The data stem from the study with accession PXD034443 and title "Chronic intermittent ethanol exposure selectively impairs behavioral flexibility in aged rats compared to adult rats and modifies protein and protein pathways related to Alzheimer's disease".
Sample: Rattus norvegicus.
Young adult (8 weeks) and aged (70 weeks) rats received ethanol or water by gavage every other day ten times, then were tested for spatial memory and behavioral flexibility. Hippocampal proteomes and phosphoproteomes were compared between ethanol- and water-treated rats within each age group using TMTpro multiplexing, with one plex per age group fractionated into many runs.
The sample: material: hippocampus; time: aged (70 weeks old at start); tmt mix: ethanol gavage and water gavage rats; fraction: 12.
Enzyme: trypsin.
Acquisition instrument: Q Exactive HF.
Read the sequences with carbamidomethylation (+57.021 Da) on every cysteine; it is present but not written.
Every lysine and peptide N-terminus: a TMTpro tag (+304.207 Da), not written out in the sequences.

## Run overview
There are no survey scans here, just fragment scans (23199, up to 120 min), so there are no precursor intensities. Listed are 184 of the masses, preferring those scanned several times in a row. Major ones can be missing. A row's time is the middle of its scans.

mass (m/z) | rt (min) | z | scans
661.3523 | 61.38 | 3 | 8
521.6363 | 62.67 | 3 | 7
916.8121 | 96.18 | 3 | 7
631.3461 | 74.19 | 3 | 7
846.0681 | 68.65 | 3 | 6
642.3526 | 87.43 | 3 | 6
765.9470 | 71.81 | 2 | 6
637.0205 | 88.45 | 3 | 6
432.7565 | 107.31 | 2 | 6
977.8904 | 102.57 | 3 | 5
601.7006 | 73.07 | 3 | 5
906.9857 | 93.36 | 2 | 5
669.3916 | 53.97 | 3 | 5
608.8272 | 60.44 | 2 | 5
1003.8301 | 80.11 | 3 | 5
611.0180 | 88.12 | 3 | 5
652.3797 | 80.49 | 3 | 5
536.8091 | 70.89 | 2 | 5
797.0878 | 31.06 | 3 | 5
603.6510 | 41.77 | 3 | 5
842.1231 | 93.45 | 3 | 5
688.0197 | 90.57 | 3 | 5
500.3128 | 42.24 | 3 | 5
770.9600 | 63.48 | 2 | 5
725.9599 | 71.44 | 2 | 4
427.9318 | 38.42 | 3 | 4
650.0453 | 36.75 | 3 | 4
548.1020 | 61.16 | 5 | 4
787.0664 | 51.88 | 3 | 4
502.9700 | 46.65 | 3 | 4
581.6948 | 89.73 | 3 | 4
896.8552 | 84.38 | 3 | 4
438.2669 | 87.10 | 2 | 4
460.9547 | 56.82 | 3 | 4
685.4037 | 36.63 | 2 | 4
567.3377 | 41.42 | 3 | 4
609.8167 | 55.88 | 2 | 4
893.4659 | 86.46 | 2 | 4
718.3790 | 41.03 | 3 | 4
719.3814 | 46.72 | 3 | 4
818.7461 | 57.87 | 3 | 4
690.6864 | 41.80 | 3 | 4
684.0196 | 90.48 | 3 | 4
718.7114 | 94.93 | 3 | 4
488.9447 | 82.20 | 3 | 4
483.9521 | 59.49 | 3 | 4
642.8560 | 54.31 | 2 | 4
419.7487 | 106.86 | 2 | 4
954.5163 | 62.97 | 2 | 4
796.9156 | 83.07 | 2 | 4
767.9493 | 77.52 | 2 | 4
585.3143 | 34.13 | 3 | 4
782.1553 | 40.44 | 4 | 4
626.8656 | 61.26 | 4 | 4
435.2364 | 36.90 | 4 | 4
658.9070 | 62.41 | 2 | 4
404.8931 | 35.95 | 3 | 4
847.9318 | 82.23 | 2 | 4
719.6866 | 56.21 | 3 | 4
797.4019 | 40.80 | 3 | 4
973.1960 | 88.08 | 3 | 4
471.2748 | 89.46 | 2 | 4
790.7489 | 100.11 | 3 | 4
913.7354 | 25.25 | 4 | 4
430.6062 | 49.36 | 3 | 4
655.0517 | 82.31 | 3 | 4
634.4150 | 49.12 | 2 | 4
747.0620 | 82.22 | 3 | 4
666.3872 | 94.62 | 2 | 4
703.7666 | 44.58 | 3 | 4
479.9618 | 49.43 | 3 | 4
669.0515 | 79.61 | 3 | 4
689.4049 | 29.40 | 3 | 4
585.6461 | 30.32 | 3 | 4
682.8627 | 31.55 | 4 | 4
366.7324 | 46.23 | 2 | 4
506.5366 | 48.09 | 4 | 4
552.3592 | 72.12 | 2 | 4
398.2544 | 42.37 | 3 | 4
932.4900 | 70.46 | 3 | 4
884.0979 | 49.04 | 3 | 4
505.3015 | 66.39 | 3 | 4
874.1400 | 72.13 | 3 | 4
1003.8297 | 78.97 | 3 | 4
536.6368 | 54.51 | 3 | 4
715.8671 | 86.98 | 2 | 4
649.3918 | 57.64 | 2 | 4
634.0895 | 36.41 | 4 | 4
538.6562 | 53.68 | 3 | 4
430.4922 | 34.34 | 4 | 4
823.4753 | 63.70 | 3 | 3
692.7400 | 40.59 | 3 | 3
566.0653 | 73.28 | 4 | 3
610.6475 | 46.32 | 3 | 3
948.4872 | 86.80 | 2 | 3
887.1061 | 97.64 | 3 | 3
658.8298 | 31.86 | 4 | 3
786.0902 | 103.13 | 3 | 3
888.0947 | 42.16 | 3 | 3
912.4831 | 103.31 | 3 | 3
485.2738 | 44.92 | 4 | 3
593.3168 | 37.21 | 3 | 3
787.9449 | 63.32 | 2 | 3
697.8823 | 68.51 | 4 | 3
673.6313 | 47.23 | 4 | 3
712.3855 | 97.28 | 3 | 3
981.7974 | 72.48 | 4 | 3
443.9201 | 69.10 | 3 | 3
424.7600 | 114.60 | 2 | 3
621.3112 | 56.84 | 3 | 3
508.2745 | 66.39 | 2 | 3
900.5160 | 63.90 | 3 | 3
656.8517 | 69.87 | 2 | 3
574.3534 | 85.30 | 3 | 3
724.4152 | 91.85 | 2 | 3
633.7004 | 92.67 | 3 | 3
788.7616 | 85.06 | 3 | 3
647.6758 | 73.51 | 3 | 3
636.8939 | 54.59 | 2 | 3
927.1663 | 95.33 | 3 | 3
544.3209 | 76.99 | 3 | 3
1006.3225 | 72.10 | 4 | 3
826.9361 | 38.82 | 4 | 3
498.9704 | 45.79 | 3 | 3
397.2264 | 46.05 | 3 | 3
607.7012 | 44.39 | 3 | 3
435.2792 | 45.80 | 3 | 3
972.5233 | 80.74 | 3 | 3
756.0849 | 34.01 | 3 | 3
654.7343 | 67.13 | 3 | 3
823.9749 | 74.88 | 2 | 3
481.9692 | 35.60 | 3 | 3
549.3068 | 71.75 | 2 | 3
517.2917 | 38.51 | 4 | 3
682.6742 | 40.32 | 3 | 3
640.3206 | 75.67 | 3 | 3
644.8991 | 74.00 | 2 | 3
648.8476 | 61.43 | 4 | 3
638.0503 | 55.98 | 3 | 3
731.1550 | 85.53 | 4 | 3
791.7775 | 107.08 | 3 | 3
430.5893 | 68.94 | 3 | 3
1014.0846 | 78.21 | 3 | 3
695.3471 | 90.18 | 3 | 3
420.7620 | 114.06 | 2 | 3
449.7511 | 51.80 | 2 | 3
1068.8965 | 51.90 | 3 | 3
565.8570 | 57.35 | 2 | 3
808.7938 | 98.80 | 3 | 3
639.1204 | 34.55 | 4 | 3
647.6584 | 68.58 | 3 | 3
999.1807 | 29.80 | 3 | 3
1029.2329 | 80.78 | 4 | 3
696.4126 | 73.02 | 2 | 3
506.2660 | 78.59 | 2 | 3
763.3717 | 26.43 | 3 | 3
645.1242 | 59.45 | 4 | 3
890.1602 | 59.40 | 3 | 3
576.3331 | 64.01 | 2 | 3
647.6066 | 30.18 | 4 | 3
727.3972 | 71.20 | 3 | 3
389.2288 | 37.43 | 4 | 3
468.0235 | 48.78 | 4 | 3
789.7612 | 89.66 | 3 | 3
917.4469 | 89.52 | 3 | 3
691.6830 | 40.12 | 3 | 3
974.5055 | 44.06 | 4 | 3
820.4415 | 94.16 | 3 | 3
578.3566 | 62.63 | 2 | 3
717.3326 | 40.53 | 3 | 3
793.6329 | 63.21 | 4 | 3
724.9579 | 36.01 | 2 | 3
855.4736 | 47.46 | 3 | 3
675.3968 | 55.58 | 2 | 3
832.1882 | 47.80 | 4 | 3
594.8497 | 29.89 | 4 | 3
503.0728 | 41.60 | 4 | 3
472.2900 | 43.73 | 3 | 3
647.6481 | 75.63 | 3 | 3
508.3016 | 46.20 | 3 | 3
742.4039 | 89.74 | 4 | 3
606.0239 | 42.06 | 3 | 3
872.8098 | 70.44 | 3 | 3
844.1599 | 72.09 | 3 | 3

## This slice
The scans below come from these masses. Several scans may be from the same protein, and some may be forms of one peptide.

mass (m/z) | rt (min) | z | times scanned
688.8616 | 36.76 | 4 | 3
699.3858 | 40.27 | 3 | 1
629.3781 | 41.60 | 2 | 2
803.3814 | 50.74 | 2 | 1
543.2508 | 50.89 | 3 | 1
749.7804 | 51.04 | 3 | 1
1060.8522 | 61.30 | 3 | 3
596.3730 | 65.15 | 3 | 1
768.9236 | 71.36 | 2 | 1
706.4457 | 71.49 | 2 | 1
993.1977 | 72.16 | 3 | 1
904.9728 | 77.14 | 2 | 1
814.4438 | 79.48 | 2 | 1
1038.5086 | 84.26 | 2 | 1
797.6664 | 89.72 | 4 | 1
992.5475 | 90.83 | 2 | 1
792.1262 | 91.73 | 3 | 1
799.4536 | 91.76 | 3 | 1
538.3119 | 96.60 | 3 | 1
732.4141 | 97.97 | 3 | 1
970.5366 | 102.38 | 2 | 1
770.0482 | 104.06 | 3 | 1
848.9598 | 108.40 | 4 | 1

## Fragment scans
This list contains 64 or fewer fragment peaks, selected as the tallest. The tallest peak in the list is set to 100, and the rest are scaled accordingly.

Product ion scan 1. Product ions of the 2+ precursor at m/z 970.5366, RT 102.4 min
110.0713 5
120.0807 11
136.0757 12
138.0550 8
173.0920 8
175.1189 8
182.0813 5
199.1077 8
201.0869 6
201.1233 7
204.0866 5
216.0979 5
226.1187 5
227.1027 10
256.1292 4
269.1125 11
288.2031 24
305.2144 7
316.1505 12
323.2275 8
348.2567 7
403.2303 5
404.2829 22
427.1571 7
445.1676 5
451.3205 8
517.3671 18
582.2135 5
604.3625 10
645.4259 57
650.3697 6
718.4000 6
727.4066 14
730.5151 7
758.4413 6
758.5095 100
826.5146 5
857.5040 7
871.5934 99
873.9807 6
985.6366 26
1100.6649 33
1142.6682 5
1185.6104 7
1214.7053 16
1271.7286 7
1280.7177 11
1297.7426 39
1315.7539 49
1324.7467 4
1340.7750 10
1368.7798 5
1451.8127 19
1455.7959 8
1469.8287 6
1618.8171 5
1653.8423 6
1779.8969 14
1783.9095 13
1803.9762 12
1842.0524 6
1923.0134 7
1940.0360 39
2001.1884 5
Top hit: VLQLINDNTATALSY
Est. probability: 0.99
Source protein: Hypoxia up-regulated protein 1 (Hyou1, Q63617)
Peak labels:
Y immonium: 136.0757
internal-TA: 173.0920
y1: 182.0813
internal-LS: 201.1233
internal-NT: 216.0979
y2: 269.1125
intact tag: 305.2144
b1: 404.2829
internal-NDNT: 445.1676
b2: 517.3671
b3: 645.4259
a4: 730.5151
b4: 758.5095
b5: 871.5934
b6: 985.6366
b7: 1100.6649
b8: 1214.7053
b9-H2O: 1297.7426
b9: 1315.7539
b10-H2O: 1368.7798
b11-H2O: 1469.8287

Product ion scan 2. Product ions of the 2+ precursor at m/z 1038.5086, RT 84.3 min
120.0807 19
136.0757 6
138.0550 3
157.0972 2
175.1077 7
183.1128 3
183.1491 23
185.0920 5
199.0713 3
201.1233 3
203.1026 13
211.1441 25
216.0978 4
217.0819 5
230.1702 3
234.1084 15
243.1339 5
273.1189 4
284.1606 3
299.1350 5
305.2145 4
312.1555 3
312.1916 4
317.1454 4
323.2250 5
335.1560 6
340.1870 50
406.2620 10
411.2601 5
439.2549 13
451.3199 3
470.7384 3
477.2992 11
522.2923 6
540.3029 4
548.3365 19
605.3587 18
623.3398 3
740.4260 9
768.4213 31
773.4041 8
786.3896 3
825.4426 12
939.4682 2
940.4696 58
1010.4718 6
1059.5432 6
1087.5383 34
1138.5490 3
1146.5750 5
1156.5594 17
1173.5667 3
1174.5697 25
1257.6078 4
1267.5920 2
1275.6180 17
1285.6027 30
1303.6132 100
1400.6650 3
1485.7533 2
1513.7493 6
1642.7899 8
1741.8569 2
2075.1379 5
Top hit: TAAGYGDFSEPLEVTTN
Est. probability: 0.99
Source protein: receptor protein-tyrosine kinase (Epha4, D3ZZK3)
Peak labels:
F immonium: 120.0807
Y immonium: 136.0757
internal-TT-CO: 175.1077
internal-VT-H2O: 183.1128
internal-PL-CO: 183.1491
internal-TT-H2O: 185.0920
internal-VT: 201.1233
internal-TT: 203.1026
internal-PL: 211.1441
y2-H2O: 216.0978
y2-NH3: 217.0819
y2: 234.1084
internal-LE: 243.1339
intact tag: 305.2145
y3-H2O: 317.1454
y3: 335.1560
internal-EPL: 340.1870
b1: 406.2620
internal-PLEV: 439.2549
b2: 477.2992
internal-PLEVT: 540.3029
b3: 548.3365
b4: 605.3587
a5: 740.4260
b5: 768.4213
y7: 773.4041
b6: 825.4426
b7: 940.4696
a8: 1059.5432
b8: 1087.5383
a9: 1146.5750
b9-H2O: 1156.5594
b9: 1174.5697
a10: 1275.6180
b10-H2O: 1285.6027
b10: 1303.6132
b11: 1400.6650
a12: 1485.7533
b12: 1513.7493
b13: 1642.7899
b14: 1741.8569

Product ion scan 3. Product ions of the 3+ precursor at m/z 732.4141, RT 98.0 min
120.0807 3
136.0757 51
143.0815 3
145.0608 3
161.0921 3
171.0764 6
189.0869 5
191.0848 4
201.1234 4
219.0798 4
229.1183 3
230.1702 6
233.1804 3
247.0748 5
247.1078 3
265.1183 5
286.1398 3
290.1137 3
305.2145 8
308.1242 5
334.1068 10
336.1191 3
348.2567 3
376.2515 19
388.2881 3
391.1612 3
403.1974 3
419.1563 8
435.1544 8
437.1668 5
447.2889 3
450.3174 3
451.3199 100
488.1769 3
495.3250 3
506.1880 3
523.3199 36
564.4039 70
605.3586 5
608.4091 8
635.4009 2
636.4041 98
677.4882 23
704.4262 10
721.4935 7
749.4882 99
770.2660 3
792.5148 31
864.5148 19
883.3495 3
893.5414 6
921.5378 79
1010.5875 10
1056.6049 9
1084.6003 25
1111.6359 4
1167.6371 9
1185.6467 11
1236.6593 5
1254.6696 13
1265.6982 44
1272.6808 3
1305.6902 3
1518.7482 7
Top hit: AFLIN[Deamidated]GYTSMDLLK
Est. probability: 0.99
Source protein: Ankyrin repeat and sterile alpha motif domain-containing protein 1B (Anks1b, P0C6S7)
Peak labels:
F immonium: 120.0807
Y immonium: 136.0757
internal-TS-CO: 161.0921
internal-TS-H2O: 171.0764
internal-TS: 189.0869
internal-SM-CO: 191.0848
internal-IN[Deamidated]-CO: 201.1234
internal-SM: 219.0798
internal-IN[Deamidated]: 229.1183
internal-MD: 247.0748
internal-YT-H2O: 247.1078
internal-YT: 265.1183
internal-IN[Deamidated]G: 286.1398
intact tag: 305.2145
internal-SMD: 334.1068
internal-N[Deamidated]GY: 336.1191
a1: 348.2567
b1: 376.2515
internal-TSMD: 435.1544
internal-N[Deamidated]GYT: 437.1668
y1: 451.3199
a2: 495.3250
b2: 523.3199
y2: 564.4039
a3: 608.4091
b3: 636.4041
y3: 677.4882
a4: 721.4935
b4: 749.4882
y4: 792.5148
b5: 864.5148
a6: 893.5414
b6: 921.5378
y6: 1010.5875
a7: 1056.6049
b7: 1084.6003
y7: 1111.6359
b8-H2O: 1167.6371
b8: 1185.6467
b9-H2O: 1254.6696
b9: 1272.6808
b11: 1518.7482

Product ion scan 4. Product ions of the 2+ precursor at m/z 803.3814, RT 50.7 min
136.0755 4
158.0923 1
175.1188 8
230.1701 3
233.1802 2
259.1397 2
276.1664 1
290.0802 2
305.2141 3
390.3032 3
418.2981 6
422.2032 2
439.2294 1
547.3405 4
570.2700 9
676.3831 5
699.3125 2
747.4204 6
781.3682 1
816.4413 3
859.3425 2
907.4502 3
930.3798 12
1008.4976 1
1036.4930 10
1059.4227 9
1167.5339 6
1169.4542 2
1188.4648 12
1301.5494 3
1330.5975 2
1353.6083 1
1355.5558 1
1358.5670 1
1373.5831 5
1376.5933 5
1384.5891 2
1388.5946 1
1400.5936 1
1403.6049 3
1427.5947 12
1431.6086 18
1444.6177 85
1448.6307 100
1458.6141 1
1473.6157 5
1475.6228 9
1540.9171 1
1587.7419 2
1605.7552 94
Top hit: IEEACEMYTR
Est. probability: 0.99
Source protein: Beta-soluble NSF attachment protein (Napb, P85969)
Peak labels:
Y immonium: 136.0755
y1-NH3: 158.0923
y1: 175.1188
y2-NH3: 259.1397
y2: 276.1664
intact tag: 305.2141
a1: 390.3032
b1: 418.2981
y3-NH3: 422.2032
y3: 439.2294
b2: 547.3405
y4: 570.2700
b3: 676.3831
y5: 699.3125
b4: 747.4204
y6: 859.3425
b5: 907.4502
y7: 930.3798
a6: 1008.4976
b6: 1036.4930
y8: 1059.4227
b7: 1167.5339
y9: 1188.4648
b8: 1330.5975
parent: 1605.7552

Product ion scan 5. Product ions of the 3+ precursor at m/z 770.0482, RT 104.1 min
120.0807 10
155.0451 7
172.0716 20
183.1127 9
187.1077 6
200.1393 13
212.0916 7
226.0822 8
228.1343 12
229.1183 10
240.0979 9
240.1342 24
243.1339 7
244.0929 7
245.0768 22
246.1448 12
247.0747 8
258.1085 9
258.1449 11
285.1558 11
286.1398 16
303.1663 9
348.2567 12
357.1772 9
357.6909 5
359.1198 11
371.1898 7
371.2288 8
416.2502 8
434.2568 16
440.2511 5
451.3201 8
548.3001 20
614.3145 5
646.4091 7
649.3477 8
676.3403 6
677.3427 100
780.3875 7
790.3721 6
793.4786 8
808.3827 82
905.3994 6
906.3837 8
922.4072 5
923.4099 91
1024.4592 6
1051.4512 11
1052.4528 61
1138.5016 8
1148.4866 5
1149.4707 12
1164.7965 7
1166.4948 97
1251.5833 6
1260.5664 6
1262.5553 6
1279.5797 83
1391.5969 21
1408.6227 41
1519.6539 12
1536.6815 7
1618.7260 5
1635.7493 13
Top hit: ENEMDENLEQVSGIIGNL
Est. probability: 0.99
Source protein: Synaptosomal-associated protein 25 (Snap25, P60881)
Peak labels:
internal-GN: 172.0716
internal-VS: 187.1077
internal-NE-H2O: 226.0822
y2-H2O: 228.1343
y2-NH3: 229.1183
internal-EQ-H2O: 240.0979
internal-SGI-H2O: 240.1342
internal-LE: 243.1339
internal-NE: 244.0929
internal-DE: 245.0768
y2: 246.1448
internal-MD: 247.0747
internal-EQ: 258.1085
internal-SGI: 258.1449
y3-H2O: 285.1558
y3-NH3: 286.1398
y3: 303.1663
internal-ENL: 357.1772
internal-DEN: 359.1198
internal-LEQ: 371.1898
internal-SGII: 371.2288
y4: 416.2502
b1: 434.2568
b2: 548.3001
a3: 649.3477
b3: 677.3427
a4: 780.3875
b4-H2O: 790.3721
b4: 808.3827
b5-H2O: 905.3994
b5-NH3: 906.3837
b5: 923.4099
a6: 1024.4592
b6: 1052.4528
a7: 1138.5016
b7-H2O: 1148.4866
b7-NH3: 1149.4707
b7: 1166.4948
a8: 1251.5833
b8-NH3: 1262.5553
b8: 1279.5797
b9-NH3: 1391.5969
b9: 1408.6227
b10-NH3: 1519.6539
b10: 1536.6815
b11-NH3: 1618.7260
b11: 1635.7493

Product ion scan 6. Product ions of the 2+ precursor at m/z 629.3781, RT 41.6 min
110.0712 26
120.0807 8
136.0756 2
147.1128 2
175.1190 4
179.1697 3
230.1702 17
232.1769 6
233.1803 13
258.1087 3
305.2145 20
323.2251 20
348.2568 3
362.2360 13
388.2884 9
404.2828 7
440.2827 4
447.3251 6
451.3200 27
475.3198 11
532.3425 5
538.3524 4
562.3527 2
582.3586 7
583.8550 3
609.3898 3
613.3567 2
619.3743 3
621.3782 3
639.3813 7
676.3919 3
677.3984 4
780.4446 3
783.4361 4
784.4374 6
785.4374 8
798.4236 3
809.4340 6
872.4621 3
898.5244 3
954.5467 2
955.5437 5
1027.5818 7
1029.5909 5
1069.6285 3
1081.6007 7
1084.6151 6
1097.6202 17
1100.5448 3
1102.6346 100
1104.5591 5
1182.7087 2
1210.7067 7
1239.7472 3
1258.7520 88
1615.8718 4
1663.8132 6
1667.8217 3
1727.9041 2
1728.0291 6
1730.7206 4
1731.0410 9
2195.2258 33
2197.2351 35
Top hit: GIGSGMK
Est. probability: 0.90
Source protein: receptor protein-tyrosine kinase (Epha4, D3ZZK3)
Peak labels:
intact tag: 305.2145
b1: 362.2360
a2: 447.3251
y1: 451.3200
b2: 475.3198
b3: 532.3425
y2: 582.3586
b4: 619.3743
y3: 639.3813
b5: 676.3919
y5: 783.4361

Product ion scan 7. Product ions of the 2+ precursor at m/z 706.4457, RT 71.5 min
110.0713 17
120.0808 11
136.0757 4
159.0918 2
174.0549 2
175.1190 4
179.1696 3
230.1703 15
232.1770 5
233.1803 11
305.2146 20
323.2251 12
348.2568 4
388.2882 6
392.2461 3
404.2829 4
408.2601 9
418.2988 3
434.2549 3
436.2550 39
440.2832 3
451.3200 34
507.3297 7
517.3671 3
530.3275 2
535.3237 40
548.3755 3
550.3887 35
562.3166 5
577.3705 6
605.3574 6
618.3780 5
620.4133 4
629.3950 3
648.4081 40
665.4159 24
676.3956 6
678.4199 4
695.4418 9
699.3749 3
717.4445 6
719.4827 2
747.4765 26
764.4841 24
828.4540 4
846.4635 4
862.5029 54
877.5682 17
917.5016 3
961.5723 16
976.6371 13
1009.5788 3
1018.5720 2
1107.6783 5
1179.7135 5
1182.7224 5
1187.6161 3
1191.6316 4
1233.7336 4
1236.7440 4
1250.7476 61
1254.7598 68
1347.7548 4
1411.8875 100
Top hit: unidentified

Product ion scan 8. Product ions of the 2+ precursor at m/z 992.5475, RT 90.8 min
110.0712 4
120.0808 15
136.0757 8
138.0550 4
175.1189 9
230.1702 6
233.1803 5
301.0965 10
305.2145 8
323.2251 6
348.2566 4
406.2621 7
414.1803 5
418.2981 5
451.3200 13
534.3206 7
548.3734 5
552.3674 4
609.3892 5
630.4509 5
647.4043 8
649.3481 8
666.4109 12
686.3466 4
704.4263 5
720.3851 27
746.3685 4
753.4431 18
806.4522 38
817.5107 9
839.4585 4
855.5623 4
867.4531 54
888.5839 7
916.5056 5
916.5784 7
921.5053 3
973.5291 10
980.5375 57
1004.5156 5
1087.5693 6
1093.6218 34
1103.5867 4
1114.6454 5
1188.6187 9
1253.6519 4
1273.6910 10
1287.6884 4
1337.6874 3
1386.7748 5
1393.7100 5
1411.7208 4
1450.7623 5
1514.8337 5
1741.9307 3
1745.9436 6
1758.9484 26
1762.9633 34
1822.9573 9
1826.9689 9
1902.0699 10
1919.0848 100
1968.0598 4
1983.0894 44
Top hit: TQLGLVM[Oxidation]DGFNSLLR
Est. probability: 0.90
Source protein: Phosphatidylinositol-3-phosphatase SAC1 (Sacm1l, Q9ES21)
Peak labels:
F immonium: 120.0808
y1: 175.1189
intact tag: 305.2145
b1: 406.2621
b2: 534.3206
b3: 647.4043
b4: 704.4263
y7: 806.4522
b5: 817.5107
a6: 888.5839
b6: 916.5784
y9-CH4SO: 1004.5156
y10-CH4SO: 1103.5867
b8-CH4SO: 1114.6454
y12-CH4SO: 1273.6910
y12: 1337.6874
y13-CH4SO: 1386.7748
y13: 1450.7623
y14-CH4SO: 1514.8337

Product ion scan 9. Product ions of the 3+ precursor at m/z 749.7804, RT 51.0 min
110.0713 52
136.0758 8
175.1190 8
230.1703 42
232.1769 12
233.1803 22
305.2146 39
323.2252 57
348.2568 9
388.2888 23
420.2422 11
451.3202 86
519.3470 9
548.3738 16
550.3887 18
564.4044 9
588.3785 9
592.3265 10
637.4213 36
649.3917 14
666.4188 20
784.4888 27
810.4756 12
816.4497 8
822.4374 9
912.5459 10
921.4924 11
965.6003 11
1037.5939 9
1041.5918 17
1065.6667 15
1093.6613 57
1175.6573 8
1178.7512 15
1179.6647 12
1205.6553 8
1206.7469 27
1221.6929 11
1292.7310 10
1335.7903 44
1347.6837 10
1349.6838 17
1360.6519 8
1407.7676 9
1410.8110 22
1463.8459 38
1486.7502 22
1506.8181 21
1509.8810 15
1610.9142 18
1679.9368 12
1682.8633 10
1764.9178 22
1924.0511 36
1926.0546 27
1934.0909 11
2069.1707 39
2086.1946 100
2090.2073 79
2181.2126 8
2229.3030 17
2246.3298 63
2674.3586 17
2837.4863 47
Top hit: KNNQIEQFSVK
Est. probability: 0.99
Source protein: Tetratricopeptide repeat protein 39C (Ttc39c, Q0VGK2)
Peak labels:
intact tag: 305.2146
y1: 451.3202
y2: 550.3887
y3: 637.4213
y4: 784.4888
y5: 912.5459
b3: 965.6003
y6: 1041.5918
a4: 1065.6667
b4: 1093.6613
a5: 1178.7512
b5: 1206.7469
b6: 1335.7903
b7: 1463.8459
b8: 1610.9142
b9-H2O: 1679.9368

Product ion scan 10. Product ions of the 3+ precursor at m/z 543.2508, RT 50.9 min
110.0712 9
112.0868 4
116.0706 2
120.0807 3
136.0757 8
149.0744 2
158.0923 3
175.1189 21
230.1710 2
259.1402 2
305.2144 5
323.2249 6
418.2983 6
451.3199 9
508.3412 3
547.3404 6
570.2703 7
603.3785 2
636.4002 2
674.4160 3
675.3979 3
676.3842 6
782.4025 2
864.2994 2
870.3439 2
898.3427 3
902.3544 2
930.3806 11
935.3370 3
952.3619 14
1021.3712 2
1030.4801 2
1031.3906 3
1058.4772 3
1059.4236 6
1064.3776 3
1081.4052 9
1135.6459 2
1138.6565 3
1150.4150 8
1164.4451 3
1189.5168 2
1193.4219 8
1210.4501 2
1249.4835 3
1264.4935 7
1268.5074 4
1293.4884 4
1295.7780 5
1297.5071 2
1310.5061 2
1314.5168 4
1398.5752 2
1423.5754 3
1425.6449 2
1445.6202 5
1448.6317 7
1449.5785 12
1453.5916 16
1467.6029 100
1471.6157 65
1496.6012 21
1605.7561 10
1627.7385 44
Against scan 4, the neutral mass is about 21.98 Da heavier. The peaks in common include that scan's b1, b2, y1, y4 and y7. Shifted by that mass: that scan's b6 to 1058.4772, b7 to 1189.5168, y8 to 1081.4052, y9 to 1210.4501.
Top hit: IEEACEMYTR + a sodium ion in place of a proton (+21.982 Da) (site open)
Est. probability: 0.90
Source protein: Beta-soluble NSF attachment protein (Napb, P85969)
Peak labels:
R-NH3 immonium: 112.0868
Y immonium: 136.0757
y1-NH3: 158.0923
y1: 175.1189
y2-NH3: 259.1402
intact tag: 305.2144
b1: 418.2983
b2: 547.3404
y4: 570.2703
y7: 930.3806
a6: 1030.4801
b6: 1058.4772
y8-NH3: 1064.3776
y8: 1081.4052
b7: 1189.5168
y9-NH3: 1193.4219
y9: 1210.4501
parent: 1627.7385

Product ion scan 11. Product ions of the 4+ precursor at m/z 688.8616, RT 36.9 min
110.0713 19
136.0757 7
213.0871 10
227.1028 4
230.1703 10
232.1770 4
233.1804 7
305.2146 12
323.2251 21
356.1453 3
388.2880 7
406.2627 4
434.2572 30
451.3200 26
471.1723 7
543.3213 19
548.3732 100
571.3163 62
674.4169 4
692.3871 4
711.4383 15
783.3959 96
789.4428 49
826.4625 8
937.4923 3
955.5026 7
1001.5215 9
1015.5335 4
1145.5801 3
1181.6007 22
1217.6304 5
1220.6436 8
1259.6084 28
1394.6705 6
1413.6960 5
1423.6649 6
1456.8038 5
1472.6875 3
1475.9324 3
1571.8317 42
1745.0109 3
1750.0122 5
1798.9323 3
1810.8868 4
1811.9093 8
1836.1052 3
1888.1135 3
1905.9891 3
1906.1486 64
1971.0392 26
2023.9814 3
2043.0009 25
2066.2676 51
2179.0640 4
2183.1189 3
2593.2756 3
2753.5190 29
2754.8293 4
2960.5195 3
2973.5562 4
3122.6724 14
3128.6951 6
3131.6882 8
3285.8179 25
Top hit: EHPDPGSKDPEEDYPK
Est. probability: 0.99
Source protein: ASH2 like histone lysine methyltransferase complex subunit (Ash2l, A0A0G2JT90)
Peak labels:
H immonium: 110.0713
Y immonium: 136.0757
internal-PD: 213.0871
internal-PE: 227.1028
intact tag: 305.2146
internal-PEE: 356.1453
a1: 406.2627
b1: 434.2572
y1: 451.3200
internal-DPEE: 471.1723
a2: 543.3213
y2: 548.3732
b2: 571.3163
internal-PGSK: 674.4169
internal-GSKD: 692.3871
y3: 711.4383
b4: 783.3959
internal-PGSKD: 789.4428
y4: 826.4625
y5-H2O: 937.4923
y5: 955.5026
y7: 1181.6007
b8: 1456.8038
b9: 1571.8317
y10-NH3: 1798.9323
b13-H2O: 2023.9814

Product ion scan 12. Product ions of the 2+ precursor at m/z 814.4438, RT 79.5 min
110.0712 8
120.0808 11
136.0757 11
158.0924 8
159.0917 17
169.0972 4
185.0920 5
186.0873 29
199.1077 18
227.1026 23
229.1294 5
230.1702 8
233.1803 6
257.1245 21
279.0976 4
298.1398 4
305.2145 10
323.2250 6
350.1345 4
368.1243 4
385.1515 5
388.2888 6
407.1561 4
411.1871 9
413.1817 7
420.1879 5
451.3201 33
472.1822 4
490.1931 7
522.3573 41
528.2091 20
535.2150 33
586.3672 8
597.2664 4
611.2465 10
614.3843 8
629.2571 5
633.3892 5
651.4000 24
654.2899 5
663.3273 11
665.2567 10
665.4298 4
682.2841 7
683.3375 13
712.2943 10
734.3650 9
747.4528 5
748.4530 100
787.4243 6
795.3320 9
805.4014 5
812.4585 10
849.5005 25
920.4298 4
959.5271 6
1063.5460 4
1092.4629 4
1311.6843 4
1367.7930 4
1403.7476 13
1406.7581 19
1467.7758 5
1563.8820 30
Top hit: none found

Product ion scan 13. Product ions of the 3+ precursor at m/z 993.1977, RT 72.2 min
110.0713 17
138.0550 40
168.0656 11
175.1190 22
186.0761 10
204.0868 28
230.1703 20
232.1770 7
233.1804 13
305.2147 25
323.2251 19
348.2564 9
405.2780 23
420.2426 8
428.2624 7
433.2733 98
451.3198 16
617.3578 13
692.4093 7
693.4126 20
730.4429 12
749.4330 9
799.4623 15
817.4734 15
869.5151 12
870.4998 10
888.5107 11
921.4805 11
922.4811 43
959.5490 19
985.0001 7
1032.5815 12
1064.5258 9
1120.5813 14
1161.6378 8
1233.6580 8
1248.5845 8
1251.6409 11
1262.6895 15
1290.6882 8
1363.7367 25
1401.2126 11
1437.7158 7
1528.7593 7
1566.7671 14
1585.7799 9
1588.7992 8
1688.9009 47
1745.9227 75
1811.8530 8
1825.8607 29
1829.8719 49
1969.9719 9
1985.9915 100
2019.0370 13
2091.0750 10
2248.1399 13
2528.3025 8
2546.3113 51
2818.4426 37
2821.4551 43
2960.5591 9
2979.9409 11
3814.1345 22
Top hit: not identified

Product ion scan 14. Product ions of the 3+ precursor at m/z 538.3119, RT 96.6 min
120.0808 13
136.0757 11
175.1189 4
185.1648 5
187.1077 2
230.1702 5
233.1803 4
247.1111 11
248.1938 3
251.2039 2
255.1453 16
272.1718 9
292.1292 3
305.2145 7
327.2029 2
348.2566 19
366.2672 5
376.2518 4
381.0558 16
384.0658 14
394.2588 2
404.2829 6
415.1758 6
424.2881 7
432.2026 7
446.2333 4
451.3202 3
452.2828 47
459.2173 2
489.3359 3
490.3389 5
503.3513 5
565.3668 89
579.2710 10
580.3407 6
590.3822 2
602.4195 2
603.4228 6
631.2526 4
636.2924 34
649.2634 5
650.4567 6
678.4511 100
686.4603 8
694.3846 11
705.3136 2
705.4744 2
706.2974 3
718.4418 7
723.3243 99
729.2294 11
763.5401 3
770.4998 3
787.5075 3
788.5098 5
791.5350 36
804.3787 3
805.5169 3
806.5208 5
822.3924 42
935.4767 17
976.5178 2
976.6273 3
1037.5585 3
Top hit: FIILVSGFCPR
Est. probability: 0.99
Source protein: Esterase OVCA2 (Ovca2, A6HGP6)
Peak labels:
F immonium: 120.0808
y1: 175.1189
internal-VS: 187.1077
y2-NH3: 255.1453
y2: 272.1718
internal-SGF: 292.1292
intact tag: 305.2145
y3-NH3: 415.1758
a1: 424.2881
y3: 432.2026
b1: 452.2828
b2: 565.3668
y4: 579.2710
y5: 636.2924
a3: 650.4567
b3: 678.4511
y6-H2O: 705.3136
y6-NH3: 706.2974
y6: 723.3243
a4: 763.5401
b4: 791.5350
y7-H2O: 804.3787
y7: 822.3924
y8: 935.4767

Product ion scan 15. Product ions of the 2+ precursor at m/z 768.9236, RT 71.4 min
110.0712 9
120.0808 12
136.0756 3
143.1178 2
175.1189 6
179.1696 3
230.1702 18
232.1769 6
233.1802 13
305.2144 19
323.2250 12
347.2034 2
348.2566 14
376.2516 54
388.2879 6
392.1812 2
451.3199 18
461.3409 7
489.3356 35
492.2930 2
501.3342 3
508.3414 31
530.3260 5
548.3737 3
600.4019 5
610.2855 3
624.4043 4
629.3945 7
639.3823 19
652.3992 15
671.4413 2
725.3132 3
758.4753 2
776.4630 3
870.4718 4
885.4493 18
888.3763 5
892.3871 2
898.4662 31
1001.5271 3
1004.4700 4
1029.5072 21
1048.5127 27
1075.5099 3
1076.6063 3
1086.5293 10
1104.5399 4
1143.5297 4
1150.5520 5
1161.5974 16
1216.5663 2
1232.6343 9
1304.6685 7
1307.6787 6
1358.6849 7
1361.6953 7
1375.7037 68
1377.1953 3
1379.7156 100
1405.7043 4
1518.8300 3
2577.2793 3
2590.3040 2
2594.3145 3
Top hit: AIYDMMGK
Est. probability: 0.99
Source protein: Kv channel-interacting protein 4 (Kcnip4, Q99MG9) (or a close relative)
Peak labels:
Y immonium: 136.0756
intact tag: 305.2144
a1: 348.2566
b1: 376.2516
internal-IYD: 392.1812
y1: 451.3199
a2: 461.3409
b2: 489.3356
y2: 508.3414
a3: 624.4043
y3: 639.3823
b3: 652.3992
a5: 870.4718
y5: 885.4493
b5: 898.4662
b6: 1029.5072
y6: 1048.5127
b7: 1086.5293
y7: 1161.5974

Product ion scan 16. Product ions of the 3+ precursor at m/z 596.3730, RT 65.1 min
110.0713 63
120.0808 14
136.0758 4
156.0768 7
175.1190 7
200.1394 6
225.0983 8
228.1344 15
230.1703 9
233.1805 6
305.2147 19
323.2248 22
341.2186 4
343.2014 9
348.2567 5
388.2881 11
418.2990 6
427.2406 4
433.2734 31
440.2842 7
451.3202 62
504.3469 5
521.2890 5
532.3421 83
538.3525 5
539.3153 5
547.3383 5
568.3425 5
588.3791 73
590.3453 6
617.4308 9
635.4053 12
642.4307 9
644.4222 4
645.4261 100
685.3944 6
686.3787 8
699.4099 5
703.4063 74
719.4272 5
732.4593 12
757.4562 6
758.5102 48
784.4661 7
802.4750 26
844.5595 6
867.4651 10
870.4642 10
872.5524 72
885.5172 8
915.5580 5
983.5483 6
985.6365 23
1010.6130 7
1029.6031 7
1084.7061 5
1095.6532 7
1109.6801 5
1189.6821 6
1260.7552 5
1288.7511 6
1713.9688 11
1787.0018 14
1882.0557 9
Top hit: QVIINLVN[Deamidated]HK
Est. probability: 0.99
Source protein: Phosphatidylinositol-3-phosphatase SAC1 (Sacm1l, Q9ES21)
Peak labels:
H immonium: 110.0713
internal-IN-CO: 200.1394
internal-IN: 228.1344
intact tag: 305.2147
internal-IIN: 341.2186
b1: 433.2734
internal-VIIN: 440.2842
y1: 451.3202
a2: 504.3469
b2: 532.3421
y2: 588.3791
a3: 617.4308
b3: 645.4261
y3-H2O: 685.3944
y3-NH3: 686.3787
y3: 703.4063
b4: 758.5102
y4-H2O: 784.4661
y4: 802.4750
a5: 844.5595
b5: 872.5524
y5: 915.5580
b6: 985.6365
y6: 1029.6031
b7: 1084.7061

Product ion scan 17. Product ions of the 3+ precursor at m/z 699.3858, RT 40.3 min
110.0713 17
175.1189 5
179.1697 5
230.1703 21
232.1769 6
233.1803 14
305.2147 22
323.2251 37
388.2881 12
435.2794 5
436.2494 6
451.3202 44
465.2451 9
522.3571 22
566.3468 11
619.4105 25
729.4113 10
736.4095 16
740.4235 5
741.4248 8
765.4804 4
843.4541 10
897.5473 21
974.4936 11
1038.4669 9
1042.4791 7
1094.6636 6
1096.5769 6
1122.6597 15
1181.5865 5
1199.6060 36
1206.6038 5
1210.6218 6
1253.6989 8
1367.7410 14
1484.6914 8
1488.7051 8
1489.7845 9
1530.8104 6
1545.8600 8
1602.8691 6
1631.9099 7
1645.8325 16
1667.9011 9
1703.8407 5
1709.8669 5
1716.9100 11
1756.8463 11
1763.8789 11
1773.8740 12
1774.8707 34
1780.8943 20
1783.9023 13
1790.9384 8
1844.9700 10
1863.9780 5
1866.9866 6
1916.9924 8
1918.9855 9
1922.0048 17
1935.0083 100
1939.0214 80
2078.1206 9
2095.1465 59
Top hit: CKPQMNYDK
Est. probability: 0.99
Source protein: Ets2 repressor factor (Erf, A0ABK0LUR4)
Peak labels:
intact tag: 305.2147
y1: 451.3202
b1: 465.2451
y2: 566.3468
y3: 729.4113
y4: 843.4541
b2: 897.5473
y5: 974.4936
a4: 1094.6636
b4: 1122.6597
y7-H2O: 1181.5865
y7: 1199.6060
b5: 1253.6989
b6: 1367.7410
b7: 1530.8104
y8: 1631.9099
b8: 1645.8325

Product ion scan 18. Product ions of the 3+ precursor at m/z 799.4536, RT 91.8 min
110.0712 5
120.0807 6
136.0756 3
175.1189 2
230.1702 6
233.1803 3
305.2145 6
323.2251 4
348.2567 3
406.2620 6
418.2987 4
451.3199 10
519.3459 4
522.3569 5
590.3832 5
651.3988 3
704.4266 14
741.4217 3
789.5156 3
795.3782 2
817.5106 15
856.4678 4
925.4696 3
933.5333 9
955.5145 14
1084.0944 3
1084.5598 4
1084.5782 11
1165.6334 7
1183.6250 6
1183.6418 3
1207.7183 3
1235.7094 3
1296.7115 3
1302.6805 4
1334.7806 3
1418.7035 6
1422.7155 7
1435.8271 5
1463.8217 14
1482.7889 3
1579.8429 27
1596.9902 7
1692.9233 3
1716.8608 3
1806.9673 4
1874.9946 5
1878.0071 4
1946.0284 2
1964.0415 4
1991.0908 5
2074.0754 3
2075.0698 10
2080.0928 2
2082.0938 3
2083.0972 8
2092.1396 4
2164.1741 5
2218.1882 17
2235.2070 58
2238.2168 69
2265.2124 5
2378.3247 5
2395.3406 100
Top hit: TLANLPWIVEPGQEAK and a sodium ion in place of a proton (+21.982 Da), position not fixed by the fragments
Est. probability: 0.90
Source protein: Ankyrin repeat and sterile alpha motif domain-containing protein 1B (Anks1b, P0C6S7)
Peak labels:
intact tag: 305.2145
b1: 406.2620
y1: 451.3199
b2: 519.3459
y2: 522.3569
b3: 590.3832
y3: 651.3988
b4: 704.4266
a5: 789.5156
b5: 817.5106
y6: 933.5333
y7: 1084.5598
y8: 1183.6250
y9: 1296.7115
a10: 1435.8271
b10: 1463.8217
y10: 1482.7889
y11: 1579.8429
y12: 1692.9233
y13: 1806.9673
b14: 1874.9946
y14: 1878.0071
b15: 1946.0284
y15: 1991.0908

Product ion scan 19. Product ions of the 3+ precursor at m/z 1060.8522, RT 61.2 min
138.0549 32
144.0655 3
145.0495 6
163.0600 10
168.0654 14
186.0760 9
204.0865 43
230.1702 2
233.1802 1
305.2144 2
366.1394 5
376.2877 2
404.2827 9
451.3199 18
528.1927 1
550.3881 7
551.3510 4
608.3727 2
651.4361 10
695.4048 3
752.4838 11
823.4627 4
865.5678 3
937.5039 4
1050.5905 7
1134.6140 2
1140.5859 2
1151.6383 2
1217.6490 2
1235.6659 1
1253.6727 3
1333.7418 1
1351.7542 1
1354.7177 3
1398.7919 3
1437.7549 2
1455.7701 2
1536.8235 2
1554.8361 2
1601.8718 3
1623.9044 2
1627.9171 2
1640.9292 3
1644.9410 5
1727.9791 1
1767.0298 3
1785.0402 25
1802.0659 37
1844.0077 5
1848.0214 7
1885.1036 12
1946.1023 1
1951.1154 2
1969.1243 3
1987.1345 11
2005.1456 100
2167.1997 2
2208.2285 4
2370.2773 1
Top hit: VFGSQN[Glycan:HexNAc2Hex6]LTTVK
Est. probability: 0.90
Source protein: Hypoxia up-regulated protein 1 (Hyou1, Q63617)
Peak labels:
HexNAc fragment: 138.0549
HexNAc fragment: 144.0655
HexNAc-2H2O: 168.0654
HexNAc-H2O: 186.0760
HexNAc: 204.0865
intact tag: 305.2144
HexHexNAc: 366.1394
a1: 376.2877
b1: 404.2827
y1: 451.3199
Hex2HexNAc: 528.1927
y2: 550.3881
b2: 551.3510
b3: 608.3727
y3: 651.4361
b4: 695.4048
y4: 752.4838
b5: 823.4627
y5: 865.5678
b6: 937.5039
b7: 1050.5905
b8-NH3: 1134.6140
b8: 1151.6383
b9-NH3: 1235.6659
b10-H2O: 1333.7418
b10: 1351.7542
y10: 1398.7919
Y0: 1802.0659
Y1: 2005.1456
Y2: 2208.2285
Y3: 2370.2773

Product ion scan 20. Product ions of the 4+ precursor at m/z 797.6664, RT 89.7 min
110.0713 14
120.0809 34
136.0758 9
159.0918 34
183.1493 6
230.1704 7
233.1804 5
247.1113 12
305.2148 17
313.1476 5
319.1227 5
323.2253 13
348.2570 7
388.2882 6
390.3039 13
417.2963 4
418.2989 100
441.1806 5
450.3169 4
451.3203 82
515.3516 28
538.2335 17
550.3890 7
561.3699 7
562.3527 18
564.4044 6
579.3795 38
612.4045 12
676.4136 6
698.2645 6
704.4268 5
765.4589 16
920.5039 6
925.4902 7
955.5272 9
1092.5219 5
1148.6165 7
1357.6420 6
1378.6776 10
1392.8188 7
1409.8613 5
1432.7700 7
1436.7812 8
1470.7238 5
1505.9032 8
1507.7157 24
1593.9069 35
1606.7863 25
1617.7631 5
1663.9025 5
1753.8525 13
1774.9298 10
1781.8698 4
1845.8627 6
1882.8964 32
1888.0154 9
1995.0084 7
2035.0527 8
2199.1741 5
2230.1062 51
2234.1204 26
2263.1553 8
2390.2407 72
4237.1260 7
Top hit: LPPPMDCPIALHQLM[Oxidation]LDCWQK
Est. probability: 0.99
Source protein: receptor protein-tyrosine kinase (Epha4, D3ZZK3)
Peak labels:
H immonium: 110.0713
W immonium: 159.0918
intact tag: 305.2148
a1: 390.3039
b1: 418.2989
internal-PPMD: 441.1806
y1: 451.3203
b2: 515.3516
internal-PPPMD: 538.2335
y2-H2O: 561.3699
y2-NH3: 562.3527
y2: 579.3795
b3: 612.4045
internal-PPPMDC: 698.2645
y3: 765.4589
y4: 925.4902
b6: 955.5272
b13: 1774.9298
b14: 1888.0154
b15: 2035.0527
b17-CH4SO: 2199.1741
b17: 2263.1553

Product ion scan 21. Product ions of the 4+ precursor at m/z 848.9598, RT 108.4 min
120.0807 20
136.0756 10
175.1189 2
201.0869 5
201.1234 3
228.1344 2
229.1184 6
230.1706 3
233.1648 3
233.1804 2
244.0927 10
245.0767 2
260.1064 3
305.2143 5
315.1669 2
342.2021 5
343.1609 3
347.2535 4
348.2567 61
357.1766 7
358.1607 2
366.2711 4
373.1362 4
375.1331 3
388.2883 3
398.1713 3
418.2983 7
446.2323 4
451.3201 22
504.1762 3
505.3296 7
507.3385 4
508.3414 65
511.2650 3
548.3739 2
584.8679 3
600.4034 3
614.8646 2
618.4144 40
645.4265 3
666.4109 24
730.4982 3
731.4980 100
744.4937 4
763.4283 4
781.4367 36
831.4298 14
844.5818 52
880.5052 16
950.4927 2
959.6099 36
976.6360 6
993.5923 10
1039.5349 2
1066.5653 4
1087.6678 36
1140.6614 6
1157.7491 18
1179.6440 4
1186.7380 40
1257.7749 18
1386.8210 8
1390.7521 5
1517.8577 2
Top hit: LSILLDQVAEMQDELSYFLVDSAGK
Est. probability: 0.99
Source protein: Phosphatidylinositol-3-phosphatase SAC1 (Sacm1l, Q9ES21)
Peak labels:
F immonium: 120.0807
Y immonium: 136.0756
internal-AE: 201.0869
internal-SI: 201.1234
internal-QV: 228.1344
internal-LD: 229.1184
internal-DQ: 244.0927
internal-DE: 245.0767
internal-MQ: 260.1064
intact tag: 305.2143
internal-LLD: 342.2021
internal-DQV: 343.1609
internal-LDQ: 357.1766
internal-DEL: 358.1607
internal-QDE: 373.1362
internal-MQD: 375.1331
internal-SYF: 398.1713
b1: 418.2983
y1: 451.3201
internal-EMQD: 504.1762
b2: 505.3296
y2: 508.3414
b3-H2O: 600.4034
b3: 618.4144
y4: 666.4109
b4: 731.4980
y5-H2O: 763.4283
y5: 781.4367
b5: 844.5818
y6: 880.5052
b6: 959.6099
y7: 993.5923
b7: 1087.6678
y8: 1140.6614
b8: 1186.7380
b9: 1257.7749
b10: 1386.8210
y10: 1390.7521
b11: 1517.8577

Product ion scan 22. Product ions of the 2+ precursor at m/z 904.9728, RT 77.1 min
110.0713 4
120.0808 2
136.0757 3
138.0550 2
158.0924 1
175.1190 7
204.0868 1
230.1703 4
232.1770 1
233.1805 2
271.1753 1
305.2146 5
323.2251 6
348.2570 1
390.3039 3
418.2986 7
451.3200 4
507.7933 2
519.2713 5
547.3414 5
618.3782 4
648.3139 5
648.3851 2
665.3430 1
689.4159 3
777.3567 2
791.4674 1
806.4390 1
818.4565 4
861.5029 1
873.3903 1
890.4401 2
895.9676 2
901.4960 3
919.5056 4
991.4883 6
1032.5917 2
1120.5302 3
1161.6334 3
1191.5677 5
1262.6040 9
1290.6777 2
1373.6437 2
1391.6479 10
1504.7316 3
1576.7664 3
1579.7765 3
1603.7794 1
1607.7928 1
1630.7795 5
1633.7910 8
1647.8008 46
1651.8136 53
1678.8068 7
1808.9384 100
Top hit: LEAAETLEECALR
Est. probability: 0.99
Source protein: Kinesin light chain 4 (Klc4, Q5PQM2)
Peak labels:
y1-NH3: 158.0924
y1: 175.1190
y2-NH3: 271.1753
intact tag: 305.2146
a1: 390.3039
b1: 418.2986
y4: 519.2713
b2: 547.3414
b3: 618.3782
y5: 648.3139
b4: 689.4159
y6: 777.3567
b5: 818.4565
y7: 890.4401
parent-H2O²⁺: 895.9676
b6-H2O: 901.4960
b6: 919.5056
y8: 991.4883
b7: 1032.5917
y9: 1120.5302
b8: 1161.6334
y10: 1191.5677
y11: 1262.6040
b9: 1290.6777
y12-H2O: 1373.6437
y12: 1391.6479
parent: 1808.9384

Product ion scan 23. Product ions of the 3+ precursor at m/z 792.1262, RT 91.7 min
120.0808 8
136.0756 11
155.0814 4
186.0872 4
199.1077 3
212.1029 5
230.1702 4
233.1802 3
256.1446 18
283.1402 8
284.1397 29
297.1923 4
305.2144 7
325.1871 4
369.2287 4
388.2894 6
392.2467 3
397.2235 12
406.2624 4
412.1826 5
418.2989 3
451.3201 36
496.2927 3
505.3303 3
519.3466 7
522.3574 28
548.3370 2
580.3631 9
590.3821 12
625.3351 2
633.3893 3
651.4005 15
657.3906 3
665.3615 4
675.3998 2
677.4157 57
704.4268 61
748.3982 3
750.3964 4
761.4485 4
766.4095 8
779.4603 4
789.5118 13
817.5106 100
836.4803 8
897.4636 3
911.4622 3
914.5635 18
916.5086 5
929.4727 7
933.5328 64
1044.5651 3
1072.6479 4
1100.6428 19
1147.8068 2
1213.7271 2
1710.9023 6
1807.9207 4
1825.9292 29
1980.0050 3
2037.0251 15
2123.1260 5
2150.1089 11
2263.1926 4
Compared with scan 18, the neutral mass is about 21.98 Da lighter. Shared peaks include scan 18's b2, b3, b4, b5, y1, y2, y3 and y6.
Top hit: TLANLPWIVEPGQEAK
Est. probability: 0.99
Source protein: Ankyrin repeat and sterile alpha motif domain-containing protein 1B (Anks1b, P0C6S7)
Peak labels:
internal-PG: 155.0814
internal-AN: 186.0872
internal-PW-CO: 256.1446
internal-PGQ: 283.1402
internal-PW: 284.1397
intact tag: 305.2144
internal-NLP: 325.1871
internal-LPW: 397.2235
b1: 406.2624
internal-EPGQ: 412.1826
y1: 451.3201
internal-PWIV: 496.2927
y2-NH3: 505.3303
b2: 519.3466
y2: 522.3574
b3: 590.3821
internal-PWIVE: 625.3351
y3-H2O: 633.3893
y3: 651.4005
b4: 704.4268
y4-H2O: 761.4485
y4: 779.4603
a5: 789.5118
b5: 817.5106
y5: 836.4803
b6: 914.5635
y6-NH3: 916.5086
y6: 933.5328
y7-H2O: 1044.5651
a7: 1072.6479
b7: 1100.6428
b8: 1213.7271

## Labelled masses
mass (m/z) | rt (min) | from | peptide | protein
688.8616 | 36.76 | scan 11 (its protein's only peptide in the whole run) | EHPDPGSKDPEEDYPK | Ash2l (rests on one peptide)
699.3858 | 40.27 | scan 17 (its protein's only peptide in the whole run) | CKPQMNYDK | Erf (rests on one peptide)
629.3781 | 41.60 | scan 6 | GIGSGMK | Epha4
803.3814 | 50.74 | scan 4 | IEEACEMYTR | Napb
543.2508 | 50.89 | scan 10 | IEEACEMYTR plus a sodium ion in place of a proton (+21.982 Da), site not determined | Napb
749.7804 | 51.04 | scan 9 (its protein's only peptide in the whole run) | KNNQIEQFSVK | Ttc39c (rests on one peptide)
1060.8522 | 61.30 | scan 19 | VFGSQN[Glycan:HexNAc2Hex6]LTTVK | Hyou1
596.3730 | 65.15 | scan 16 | QVIINLVN[Deamidated]HK | Sacm1l
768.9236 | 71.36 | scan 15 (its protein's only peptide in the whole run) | AIYDMMGK | Kcnip4 (or a close relative) (rests on one peptide)
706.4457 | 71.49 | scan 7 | unassigned | -
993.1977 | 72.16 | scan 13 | unassigned | -
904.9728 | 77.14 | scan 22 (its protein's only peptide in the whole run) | LEAAETLEECALR | Klc4 (rests on one peptide)
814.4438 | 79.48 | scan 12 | unassigned | -
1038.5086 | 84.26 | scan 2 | TAAGYGDFSEPLEVTTN | Epha4
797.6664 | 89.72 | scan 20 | LPPPMDCPIALHQLM[Oxidation]LDCWQK | Epha4
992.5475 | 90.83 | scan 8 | TQLGLVM[Oxidation]DGFNSLLR | Sacm1l
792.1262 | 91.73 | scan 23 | TLANLPWIVEPGQEAK | Anks1b
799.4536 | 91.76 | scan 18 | TLANLPWIVEPGQEAK with a sodium ion in place of a proton (+21.982 Da); the site is not settled | Anks1b
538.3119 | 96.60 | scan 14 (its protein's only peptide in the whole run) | FIILVSGFCPR | Ovca2 (rests on one peptide)
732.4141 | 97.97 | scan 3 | AFLIN[Deamidated]GYTSMDLLK | Anks1b
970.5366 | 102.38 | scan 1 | VLQLINDNTATALSY | Hyou1
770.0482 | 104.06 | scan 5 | ENEMDENLEQVSGIIGNL | Snap25
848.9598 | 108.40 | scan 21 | LSILLDQVAEMQDELSYFLVDSAGK | Sacm1l

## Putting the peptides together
- Scans 1 and 19: 2 peptides of Hypoxia up-regulated protein 1 (Hyou1, Q63617). These scans cover residues 199-213 and 510-520 of its 999 residues.
- Scans 2, 6 and 20: 3 peptides of receptor protein-tyrosine kinase (Epha4, D3ZZK3). These scans cover residues 517-533, 729-735 and 843-863 of its 986 residues.
- Scans 3, 18 and 23: 2 peptides of Ankyrin repeat and sterile alpha motif domain-containing protein 1B (Anks1b, P0C6S7). These scans cover residues 904-917 and 1233-1248 of its 1260 residues.
- Scans 8, 16 and 21: 3 peptides of Phosphatidylinositol-3-phosphatase SAC1 (Sacm1l, Q9ES21). These scans cover residues 302-311, 352-376 and 466-480 of its 587 residues.